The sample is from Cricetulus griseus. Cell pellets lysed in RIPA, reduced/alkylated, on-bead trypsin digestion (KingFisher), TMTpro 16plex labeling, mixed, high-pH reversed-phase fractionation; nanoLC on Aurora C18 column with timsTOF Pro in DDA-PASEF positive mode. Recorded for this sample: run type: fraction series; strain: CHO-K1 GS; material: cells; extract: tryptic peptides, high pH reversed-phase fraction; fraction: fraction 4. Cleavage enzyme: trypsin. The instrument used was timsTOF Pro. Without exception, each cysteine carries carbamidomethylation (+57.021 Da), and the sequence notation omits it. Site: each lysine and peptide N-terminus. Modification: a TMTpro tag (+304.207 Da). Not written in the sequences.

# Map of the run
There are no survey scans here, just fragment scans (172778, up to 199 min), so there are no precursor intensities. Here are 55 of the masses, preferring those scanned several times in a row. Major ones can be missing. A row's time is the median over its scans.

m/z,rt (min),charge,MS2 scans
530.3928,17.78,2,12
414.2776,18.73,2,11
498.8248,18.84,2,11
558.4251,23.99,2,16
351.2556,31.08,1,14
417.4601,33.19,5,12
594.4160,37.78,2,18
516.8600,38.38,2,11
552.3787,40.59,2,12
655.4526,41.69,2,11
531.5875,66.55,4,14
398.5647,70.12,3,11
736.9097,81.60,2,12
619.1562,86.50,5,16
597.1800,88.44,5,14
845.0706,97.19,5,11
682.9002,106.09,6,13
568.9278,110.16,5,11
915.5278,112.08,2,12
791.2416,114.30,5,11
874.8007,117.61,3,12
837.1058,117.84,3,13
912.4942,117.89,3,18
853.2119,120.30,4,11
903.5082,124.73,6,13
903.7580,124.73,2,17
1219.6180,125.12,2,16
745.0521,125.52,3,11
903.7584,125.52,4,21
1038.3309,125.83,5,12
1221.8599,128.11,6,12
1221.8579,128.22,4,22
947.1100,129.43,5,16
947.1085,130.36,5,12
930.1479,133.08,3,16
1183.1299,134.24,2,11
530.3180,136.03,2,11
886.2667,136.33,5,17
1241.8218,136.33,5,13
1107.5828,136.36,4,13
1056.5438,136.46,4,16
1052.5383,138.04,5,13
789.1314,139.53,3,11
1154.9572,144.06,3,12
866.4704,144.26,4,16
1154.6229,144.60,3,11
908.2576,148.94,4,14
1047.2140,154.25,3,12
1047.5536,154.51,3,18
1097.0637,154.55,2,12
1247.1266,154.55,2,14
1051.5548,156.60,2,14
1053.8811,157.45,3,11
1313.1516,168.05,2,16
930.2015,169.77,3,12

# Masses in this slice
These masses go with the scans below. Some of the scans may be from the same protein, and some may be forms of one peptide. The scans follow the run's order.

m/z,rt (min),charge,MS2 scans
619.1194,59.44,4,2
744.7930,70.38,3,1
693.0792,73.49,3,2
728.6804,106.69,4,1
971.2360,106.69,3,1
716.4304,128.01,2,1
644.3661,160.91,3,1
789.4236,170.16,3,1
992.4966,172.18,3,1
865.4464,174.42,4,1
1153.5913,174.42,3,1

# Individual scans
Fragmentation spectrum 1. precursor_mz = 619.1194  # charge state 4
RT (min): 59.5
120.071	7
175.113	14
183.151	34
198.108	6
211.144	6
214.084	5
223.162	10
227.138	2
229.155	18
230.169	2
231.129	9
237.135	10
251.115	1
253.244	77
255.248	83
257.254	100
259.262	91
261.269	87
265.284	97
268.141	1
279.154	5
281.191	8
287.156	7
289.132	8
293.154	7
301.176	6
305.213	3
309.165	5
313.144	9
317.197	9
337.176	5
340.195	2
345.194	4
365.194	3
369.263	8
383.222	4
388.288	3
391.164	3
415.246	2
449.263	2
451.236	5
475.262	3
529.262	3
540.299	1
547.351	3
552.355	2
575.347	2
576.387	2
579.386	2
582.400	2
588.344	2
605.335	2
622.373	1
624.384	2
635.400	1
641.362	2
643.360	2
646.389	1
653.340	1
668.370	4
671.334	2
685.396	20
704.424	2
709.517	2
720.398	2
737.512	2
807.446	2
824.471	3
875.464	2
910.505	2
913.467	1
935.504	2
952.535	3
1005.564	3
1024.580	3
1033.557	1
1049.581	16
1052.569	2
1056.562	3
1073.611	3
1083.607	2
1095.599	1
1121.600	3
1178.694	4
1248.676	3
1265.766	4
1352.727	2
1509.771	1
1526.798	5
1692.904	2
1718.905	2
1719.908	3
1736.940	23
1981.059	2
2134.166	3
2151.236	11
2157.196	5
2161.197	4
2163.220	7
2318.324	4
Identified fragments: 475.262 = y(4), 588.344 = y(5) +I, 685.396 = y(6) +P, 1352.727 = y(13), 720.398 = y(14)(2+) +S, 1526.798 = y(15) +S, 1736.940 = y(17) +PL, 737.512 = b(1) +K, 369.263 = b(1)(2+), 1265.766 = b(7), 704.424 = b(9)(2+) +AA, 668.370 = y(6)-NH3, 824.471 = y(7)-NH3, 952.535 = y(8)-NH3, 1049.581 = y(9)-NH3, 1509.771 = y(15)-NH3, 1718.905 = y(17)-H2O, 1719.908 = y(17)-NH3, 552.355 = b(5)-H2O(2+), 624.384 = b(7)-H2O(2+), 709.517 = a(1), 305.213 = tag ion
Candidates, best first: {"KPLSSGSAAPQRPIATQR": "very likely, 90%"}
Source protein: Microtubule-associated protein RP/EB family member 1 (Mapre1, G3HE84)

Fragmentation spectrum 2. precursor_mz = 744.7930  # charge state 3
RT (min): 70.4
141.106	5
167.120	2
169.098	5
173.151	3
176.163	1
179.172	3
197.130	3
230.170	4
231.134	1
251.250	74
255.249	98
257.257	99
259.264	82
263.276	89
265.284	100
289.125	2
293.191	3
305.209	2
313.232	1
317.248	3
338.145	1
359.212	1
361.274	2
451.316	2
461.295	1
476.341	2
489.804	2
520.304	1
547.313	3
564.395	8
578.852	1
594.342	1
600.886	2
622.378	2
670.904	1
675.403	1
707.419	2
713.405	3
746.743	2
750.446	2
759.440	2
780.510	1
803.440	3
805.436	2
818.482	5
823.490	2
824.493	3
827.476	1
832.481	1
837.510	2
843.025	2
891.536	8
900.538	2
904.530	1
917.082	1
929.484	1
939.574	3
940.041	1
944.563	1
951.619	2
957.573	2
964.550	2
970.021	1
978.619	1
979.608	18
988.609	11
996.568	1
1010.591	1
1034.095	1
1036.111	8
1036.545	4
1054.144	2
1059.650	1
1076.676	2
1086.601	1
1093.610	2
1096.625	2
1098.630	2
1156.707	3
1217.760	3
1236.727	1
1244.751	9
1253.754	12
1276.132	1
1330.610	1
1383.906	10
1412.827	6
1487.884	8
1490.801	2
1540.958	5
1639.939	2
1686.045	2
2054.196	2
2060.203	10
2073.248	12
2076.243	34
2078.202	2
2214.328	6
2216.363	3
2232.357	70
Identified fragments: 451.316 = y(1) +K, 564.395 = y(2) +L, 988.609 = y(6), 1059.650 = y(7) +A, 1156.707 = y(8) +P, 578.852 = y(8)(2+), 1253.754 = y(9) +P, 1686.045 = y(10) +K, 547.313 = b(2) +NQ, 979.608 = b(3) +K, 1076.676 = b(4) +P, 1244.751 = b(6) +PA, 1412.827 = b(8) +PA, 891.536 = b(11)(2+) +QQL, 1236.727 = y(9)-NH3, 951.619 = a(3), 2232.357 = parent
Candidates, best first: {"NQKPPAPAQQLK": "very likely, 90%"}
Source protein: GDT1 family protein (H671_1g1452, A0A061IPW8)

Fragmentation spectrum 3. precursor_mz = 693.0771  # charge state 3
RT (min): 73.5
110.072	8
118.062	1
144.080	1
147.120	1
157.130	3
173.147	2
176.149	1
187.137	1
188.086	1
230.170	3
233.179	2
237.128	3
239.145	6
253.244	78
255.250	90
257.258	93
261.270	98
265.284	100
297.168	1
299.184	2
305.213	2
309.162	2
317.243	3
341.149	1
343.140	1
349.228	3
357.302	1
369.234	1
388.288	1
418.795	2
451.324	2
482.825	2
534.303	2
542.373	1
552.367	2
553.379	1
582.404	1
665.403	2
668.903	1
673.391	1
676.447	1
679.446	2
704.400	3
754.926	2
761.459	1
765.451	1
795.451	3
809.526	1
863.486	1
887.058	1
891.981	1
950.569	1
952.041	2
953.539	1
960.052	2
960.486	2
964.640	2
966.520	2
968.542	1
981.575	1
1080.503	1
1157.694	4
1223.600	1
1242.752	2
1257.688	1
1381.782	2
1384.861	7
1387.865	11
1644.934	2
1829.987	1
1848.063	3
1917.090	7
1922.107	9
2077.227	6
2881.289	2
Identified fragments: 451.324 = y(1) +K, 552.367 = y(2) +T, 795.451 = y(4) +EN, 966.520 = y(6) +GN, 418.795 = b(2)(2+) +KV, 964.640 = b(3) +Q, 482.825 = b(3)(2+), 754.926 = b(8)-NH3(2+), 2077.227 = parent, 305.213 = tag ion
Candidates, best first: {"KVQFGNENTK": "very likely, 90%"}
Source protein: RNA-binding protein 26 (Rbm26, A0A9J7JAC0)

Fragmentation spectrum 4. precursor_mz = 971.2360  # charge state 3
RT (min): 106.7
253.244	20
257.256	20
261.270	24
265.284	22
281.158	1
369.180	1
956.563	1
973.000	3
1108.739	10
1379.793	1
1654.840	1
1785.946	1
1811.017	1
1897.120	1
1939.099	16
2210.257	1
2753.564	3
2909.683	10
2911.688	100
Identified fragments: 1108.739 = y(4), 2210.257 = y(15), 1785.946 = b(15)-H2O, 2911.688 = parent
Candidates, best first: {"LLNGPDVETGTSTTIPQKK": "toss-up, 60%"}
Source protein: GDT1 family protein (H671_1g1452, A0A061IPW8), if the peptide is right

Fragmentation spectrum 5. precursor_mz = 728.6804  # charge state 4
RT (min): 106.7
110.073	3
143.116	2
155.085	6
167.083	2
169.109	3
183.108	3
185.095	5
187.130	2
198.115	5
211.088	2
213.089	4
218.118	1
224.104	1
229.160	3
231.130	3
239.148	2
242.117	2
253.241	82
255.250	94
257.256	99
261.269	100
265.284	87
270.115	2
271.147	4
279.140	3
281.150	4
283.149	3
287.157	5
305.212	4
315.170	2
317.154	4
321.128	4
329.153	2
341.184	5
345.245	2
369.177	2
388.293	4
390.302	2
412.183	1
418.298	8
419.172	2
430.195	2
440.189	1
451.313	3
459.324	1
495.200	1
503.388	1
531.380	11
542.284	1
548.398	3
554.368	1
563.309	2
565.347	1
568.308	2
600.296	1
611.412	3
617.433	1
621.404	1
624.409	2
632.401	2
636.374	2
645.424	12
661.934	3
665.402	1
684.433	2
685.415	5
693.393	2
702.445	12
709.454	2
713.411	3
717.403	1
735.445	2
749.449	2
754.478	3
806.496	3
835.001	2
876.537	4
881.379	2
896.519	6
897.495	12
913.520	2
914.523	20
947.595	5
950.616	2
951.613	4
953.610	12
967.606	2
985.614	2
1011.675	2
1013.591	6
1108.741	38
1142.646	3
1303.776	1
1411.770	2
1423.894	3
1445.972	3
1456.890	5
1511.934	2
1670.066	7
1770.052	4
Identified fragments: 451.313 = y(1) +K, 1011.675 = y(3) +QK, 1108.741 = y(4) +P, 611.412 = y(5)(2+) +I, 661.934 = y(6)(2+) +T, 1423.894 = y(7) +T, 806.496 = y(9)(2+) +TS, 835.001 = y(10)(2+) +G, 1770.052 = y(11) +T, 418.298 = b(1) +L, 531.380 = b(2) +L, 645.424 = b(3) +N, 702.445 = b(4) +G, 914.523 = b(6) +PD, 1013.591 = b(7) +V, 684.433 = b(4)-H2O, 685.415 = b(4)-NH3, 896.519 = b(6)-H2O, 897.495 = b(6)-NH3, 390.302 = a(1), 503.388 = a(2), 617.433 = a(3), 369.177 = int. GPDV, 305.212 = tag ion
Candidates, best first: {"LLNGPDVETGTSTTIPQKK": "near certain, 99%"}
Source protein: GDT1 family protein (H671_1g1452, A0A061IPW8)

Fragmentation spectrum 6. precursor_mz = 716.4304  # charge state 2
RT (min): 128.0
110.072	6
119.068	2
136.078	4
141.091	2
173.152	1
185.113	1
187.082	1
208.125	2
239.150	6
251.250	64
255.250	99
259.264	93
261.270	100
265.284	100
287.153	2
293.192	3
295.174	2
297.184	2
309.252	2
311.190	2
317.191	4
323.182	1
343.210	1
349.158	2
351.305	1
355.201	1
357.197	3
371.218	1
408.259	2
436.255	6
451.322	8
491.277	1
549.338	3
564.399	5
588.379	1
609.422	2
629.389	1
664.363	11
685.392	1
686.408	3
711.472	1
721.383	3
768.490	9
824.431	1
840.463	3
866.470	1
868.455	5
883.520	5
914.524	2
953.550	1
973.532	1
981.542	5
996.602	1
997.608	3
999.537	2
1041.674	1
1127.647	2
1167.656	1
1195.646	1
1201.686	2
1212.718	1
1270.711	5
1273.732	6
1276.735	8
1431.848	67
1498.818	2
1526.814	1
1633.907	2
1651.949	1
Identified fragments: 451.322 = y(1) +K, 564.399 = y(2) +L, 883.520 = y(5) +TM(+15.99)A, 996.602 = y(6) +L, 436.255 = b(1) +M, 549.338 = b(2) +L, 868.455 = b(5) +TM(+15.99)A, 981.542 = b(6) +L, 408.259 = a(1), 840.463 = a(5), 953.550 = a(6), 1431.848 = parent
Candidates, best first: {"MLTM(+15.99)ALK": "very likely, 90%"}
Source protein: NACHT, LRR and PYD domains-containing protein 4C (I79_023019, G3IGU2)

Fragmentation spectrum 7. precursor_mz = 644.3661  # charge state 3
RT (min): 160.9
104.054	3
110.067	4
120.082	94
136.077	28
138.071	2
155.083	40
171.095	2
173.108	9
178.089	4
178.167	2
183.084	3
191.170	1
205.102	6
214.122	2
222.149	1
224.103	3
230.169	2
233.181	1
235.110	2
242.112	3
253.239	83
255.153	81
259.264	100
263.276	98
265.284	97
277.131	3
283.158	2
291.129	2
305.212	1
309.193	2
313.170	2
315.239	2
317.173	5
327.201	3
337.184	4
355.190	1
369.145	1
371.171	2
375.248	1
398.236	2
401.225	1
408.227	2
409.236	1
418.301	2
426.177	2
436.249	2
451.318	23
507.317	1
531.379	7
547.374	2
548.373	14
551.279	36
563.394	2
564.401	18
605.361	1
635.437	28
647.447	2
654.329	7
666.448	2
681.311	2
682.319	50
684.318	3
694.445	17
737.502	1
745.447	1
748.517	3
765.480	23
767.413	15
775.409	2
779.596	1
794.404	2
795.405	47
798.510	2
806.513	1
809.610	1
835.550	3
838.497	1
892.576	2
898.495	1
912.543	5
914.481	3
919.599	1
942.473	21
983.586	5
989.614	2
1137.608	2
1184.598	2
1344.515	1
Identified fragments: 451.318 = y(1) +K, 564.401 = y(2) +L, 635.437 = y(3) +A, 748.517 = y(4) +I, 835.550 = y(5) +S, 892.576 = y(6) +G, 989.614 = y(7) +P, 436.249 = b(1) +M, 551.279 = b(2) +D, 682.319 = b(3) +M, 795.405 = b(4) +L, 942.473 = b(5) +F, 547.374 = y(2)-NH3, 654.329 = a(3), 767.413 = a(4), 914.481 = a(5), 224.103 = int. PGS-H2O, 242.112 = int. PGS, 104.054 = immonium M, 120.082 = immonium F, 305.212 = tag ion
Candidates, best first: {"MDMLFPGSIALK": "near certain, 99%"}
Source protein: Microtubule-associated protein RP/EB family member 1 (Mapre1, G3HE84)

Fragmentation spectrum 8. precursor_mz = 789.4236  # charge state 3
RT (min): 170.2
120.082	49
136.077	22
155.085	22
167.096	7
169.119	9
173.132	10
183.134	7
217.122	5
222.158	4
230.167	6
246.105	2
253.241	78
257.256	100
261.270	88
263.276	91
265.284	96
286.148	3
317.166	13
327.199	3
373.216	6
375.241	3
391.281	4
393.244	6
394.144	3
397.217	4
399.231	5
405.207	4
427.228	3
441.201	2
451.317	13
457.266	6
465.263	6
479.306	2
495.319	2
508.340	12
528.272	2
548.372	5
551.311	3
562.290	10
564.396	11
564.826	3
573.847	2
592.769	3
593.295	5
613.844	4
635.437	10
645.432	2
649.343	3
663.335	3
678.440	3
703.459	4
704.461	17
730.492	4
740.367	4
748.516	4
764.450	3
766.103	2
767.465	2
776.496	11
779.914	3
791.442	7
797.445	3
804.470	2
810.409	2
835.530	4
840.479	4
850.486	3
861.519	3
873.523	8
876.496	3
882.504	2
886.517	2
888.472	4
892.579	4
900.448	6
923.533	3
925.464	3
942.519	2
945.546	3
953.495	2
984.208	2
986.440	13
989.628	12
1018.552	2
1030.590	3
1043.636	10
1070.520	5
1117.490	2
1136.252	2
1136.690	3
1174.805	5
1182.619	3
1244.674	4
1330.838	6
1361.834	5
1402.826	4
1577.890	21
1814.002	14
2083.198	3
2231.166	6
Relative to scan 7, the neutral mass is about 435.17 Da heavier. Recurring here: scan 7's y(1), y(2), y(3), y(4), y(6) and y(7). Moved by the same mass: that scan's b(2) to 986.440 (b(5) here), b(3) to 1117.490 (b(6) here).
Identified fragments: 451.317 = y(1) +K, 564.396 = y(2) +L, 635.437 = y(3) +A, 748.516 = y(4) +I, 892.579 = y(6) +GS, 989.628 = y(7) +P, 495.319 = y(7)(2+), 1136.690 = y(8) +F, 593.295 = b(2) +CQ, 740.367 = b(3) +F, 986.440 = b(5) +MD, 1117.490 = b(6) +M, 942.519 = y(14)-H2O(2+), 120.082 = immonium F
Candidates, best first: {"CQFMDMLFPGSIALK": "very likely, 90%"}
Source protein: Microtubule-associated protein RP/EB family member 1 (Mapre1, G3HE84)

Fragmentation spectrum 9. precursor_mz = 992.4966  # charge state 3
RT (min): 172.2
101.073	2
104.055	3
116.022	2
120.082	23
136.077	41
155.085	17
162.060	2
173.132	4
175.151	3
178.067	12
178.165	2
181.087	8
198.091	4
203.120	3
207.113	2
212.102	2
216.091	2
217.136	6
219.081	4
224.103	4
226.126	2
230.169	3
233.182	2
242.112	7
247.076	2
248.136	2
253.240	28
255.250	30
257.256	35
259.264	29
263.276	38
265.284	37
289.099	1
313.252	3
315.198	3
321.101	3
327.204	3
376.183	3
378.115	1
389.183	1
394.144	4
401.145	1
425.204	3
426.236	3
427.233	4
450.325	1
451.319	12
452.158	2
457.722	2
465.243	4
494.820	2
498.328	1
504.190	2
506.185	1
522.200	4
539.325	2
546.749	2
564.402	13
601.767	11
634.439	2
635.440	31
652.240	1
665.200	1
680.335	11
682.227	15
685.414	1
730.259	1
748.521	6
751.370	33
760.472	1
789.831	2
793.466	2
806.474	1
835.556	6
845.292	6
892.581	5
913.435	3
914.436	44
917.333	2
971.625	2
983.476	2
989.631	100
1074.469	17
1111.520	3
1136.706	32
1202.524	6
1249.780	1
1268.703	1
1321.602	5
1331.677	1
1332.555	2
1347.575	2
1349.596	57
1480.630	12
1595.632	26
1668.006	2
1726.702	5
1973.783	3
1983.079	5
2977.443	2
Against scan 8, the neutral mass is about 609.22 Da heavier. Shared peaks include scan 8's y(1), y(2), y(3), y(4), y(6), y(7) and y(8). Shifted by that mass: scan 8's b(2) to 1202.524 (b(8) here), b(3) to 1349.596 (b(9) here), b(6) to 1726.702 (b(12) here).
Identified fragments: 451.319 = y(1) +K, 564.402 = y(2) +L, 635.440 = y(3) +A, 748.521 = y(4) +I, 835.556 = y(5) +S, 892.581 = y(6) +G, 989.631 = y(7) +P, 1136.706 = y(8) +F, 1249.780 = y(9) +L, 465.243 = b(1) +C, 680.335 = b(4) +SGA, 751.370 = b(5) +A, 914.436 = b(6) +Y, 1074.469 = b(7) +C, 1202.524 = b(8) +Q, 1349.596 = b(9) +F, 1480.630 = b(10) +M, 1726.702 = b(12) +DM, 971.625 = y(7)-H2O, 1332.555 = b(9)-NH3, 1321.602 = a(9), 219.081 = int. MD-CO, 224.103 = int. PGS-H2O, 242.112 = int. PGS, 247.076 = int. MD, 378.115 = int. MDM, 389.183 = int. FPGS, 394.144 = int. FMD, 426.236 = int. PGSIA, 452.158 = int. YCQ, 522.200 = int. QFMD, 104.055 = immonium M, 120.082 = immonium F, 136.077 = immonium Y
Candidates, best first: {"CSGAAYCQFMDMLFPGSIALK": "near certain, 99%"}
Source protein: Microtubule-associated protein RP/EB family member 1 (Mapre1, G3HE84)

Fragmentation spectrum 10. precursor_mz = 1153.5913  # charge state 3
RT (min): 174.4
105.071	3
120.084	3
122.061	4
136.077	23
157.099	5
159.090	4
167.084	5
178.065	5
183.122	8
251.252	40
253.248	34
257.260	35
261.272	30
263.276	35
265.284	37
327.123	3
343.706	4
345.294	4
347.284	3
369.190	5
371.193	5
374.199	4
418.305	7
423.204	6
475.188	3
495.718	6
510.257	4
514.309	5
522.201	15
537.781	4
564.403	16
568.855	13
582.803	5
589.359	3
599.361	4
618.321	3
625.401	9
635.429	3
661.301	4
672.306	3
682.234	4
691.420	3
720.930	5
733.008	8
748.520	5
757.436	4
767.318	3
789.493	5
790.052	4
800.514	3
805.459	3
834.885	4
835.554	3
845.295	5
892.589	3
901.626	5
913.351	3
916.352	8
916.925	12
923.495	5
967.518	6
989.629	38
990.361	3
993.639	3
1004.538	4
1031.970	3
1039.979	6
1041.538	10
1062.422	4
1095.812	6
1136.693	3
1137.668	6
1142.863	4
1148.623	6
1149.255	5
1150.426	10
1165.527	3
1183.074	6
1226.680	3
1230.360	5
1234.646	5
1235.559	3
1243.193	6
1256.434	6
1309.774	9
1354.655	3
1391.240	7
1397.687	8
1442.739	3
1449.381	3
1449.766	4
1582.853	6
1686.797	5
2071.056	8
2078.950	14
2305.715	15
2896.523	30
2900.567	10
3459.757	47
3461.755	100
Relative to scan 9, this peptide measures about 483.28 Da heavier. Shared peaks include scan 9's y(2), y(3), y(4), y(5), y(6), y(7) and y(8). Moved by the same mass: scan 9's b(5) to 1234.646 (b(9) here).
Identified fragments: 564.403 = y(2) +LK, 635.429 = y(3) +A, 748.520 = y(4) +I, 835.554 = y(5) +S, 892.589 = y(6) +G, 989.629 = y(7) +P, 1136.693 = y(8) +F, 568.855 = y(8)(2+), 625.401 = y(9)(2+) +L, 418.305 = b(1) +I, 1234.646 = b(9), 1397.687 = b(10) +Y, 2078.950 = b(15), 136.077 = immonium Y
Candidates, best first: {"IEQLCSGAAYCQFMDMLFPGSIALK": "near certain, 99%"}
Source protein: Microtubule-associated protein RP/EB family member 1 (Mapre1, G3HE84)

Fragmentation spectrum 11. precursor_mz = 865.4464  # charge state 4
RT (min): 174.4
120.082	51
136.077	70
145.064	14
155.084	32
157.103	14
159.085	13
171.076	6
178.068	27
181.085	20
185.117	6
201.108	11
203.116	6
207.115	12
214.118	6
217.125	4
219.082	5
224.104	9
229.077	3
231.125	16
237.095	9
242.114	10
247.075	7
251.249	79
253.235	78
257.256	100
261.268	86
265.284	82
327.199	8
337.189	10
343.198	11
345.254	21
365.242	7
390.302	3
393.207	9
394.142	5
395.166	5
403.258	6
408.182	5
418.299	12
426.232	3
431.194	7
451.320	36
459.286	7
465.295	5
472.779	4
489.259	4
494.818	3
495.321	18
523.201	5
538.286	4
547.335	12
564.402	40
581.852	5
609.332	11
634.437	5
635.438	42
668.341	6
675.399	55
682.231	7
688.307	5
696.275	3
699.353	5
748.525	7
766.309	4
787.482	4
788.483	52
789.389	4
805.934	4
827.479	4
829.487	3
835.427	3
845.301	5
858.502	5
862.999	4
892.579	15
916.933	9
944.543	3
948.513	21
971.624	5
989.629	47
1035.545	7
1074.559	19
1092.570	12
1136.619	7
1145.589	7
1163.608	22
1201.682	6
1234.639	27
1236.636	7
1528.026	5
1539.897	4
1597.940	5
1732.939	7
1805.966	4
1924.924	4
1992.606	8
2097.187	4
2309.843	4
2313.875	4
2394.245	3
The same neutral mass as scan 10, at another charge and at about the same time. Recurring here: scan 10's b(1), b(9), y(2), y(3), y(4), y(6) and y(7).
Identified fragments: 451.320 = y(1) +K, 564.402 = y(2) +L, 635.438 = y(3) +A, 748.525 = y(4) +I, 892.579 = y(6) +GS, 989.629 = y(7) +P, 495.321 = y(7)(2+), 418.299 = b(1) +I, 547.335 = b(2) +E, 675.399 = b(3) +Q, 788.483 = b(4) +L, 948.513 = b(5) +C, 1035.545 = b(6) +S, 1092.570 = b(7) +G, 1163.608 = b(8) +A, 1234.639 = b(9) +A, 971.624 = y(7)-H2O, 1074.559 = b(7)-H2O, 1145.589 = b(8)-H2O, 390.302 = a(1), 224.104 = int. PGS-H2O, 242.114 = int. PGS, 394.142 = int. FMD, 426.232 = int. PGSIA, 120.082 = immonium F, 136.077 = immonium Y
Candidates, best first: {"IEQLCSGAAYCQFMDMLFPGSIALK": "near certain, 99%"}
Source protein: Microtubule-associated protein RP/EB family member 1 (Mapre1, G3HE84)

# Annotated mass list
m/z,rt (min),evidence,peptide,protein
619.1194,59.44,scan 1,KPLSSGSAAPQRPIATQR,Mapre1
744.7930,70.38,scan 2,NQKPPAPAQQLK,GDT1 family protein (A0A061IPW8)
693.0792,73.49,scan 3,KVQFGNENTK,Rbm26
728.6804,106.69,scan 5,LLNGPDVETGTSTTIPQKK,GDT1 family protein (A0A061IPW8)
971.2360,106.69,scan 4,LLNGPDVETGTSTTIPQKK (uncertain),"GDT1 family protein (A0A061IPW8), if the peptide is right"
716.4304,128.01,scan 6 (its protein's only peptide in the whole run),MLTM(+15.99)ALK,"NACHT, LRR and PYD domains-containing protein 4C (G3IGU2) (rests on one peptide)"
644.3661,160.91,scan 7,MDMLFPGSIALK,Mapre1
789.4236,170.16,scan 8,CQFMDMLFPGSIALK,Mapre1
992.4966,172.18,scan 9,CSGAAYCQFMDMLFPGSIALK,Mapre1
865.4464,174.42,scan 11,IEQLCSGAAYCQFMDMLFPGSIALK,Mapre1
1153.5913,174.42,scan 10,IEQLCSGAAYCQFMDMLFPGSIALK,Mapre1

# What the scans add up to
- Scans 1, 7, 8, 9, 10 and 11: 5 peptides of Microtubule-associated protein RP/EB family member 1 (Mapre1, G3HE84). These scans cover residues 35-59 and 151-168 of its 268 residues.
- Scans 2 and 5: 2 peptides of GDT1 family protein (H671_1g1452, A0A061IPW8). These scans cover residues 41-52 and 231-249 of its 345 residues. Scan 4 may belong here too.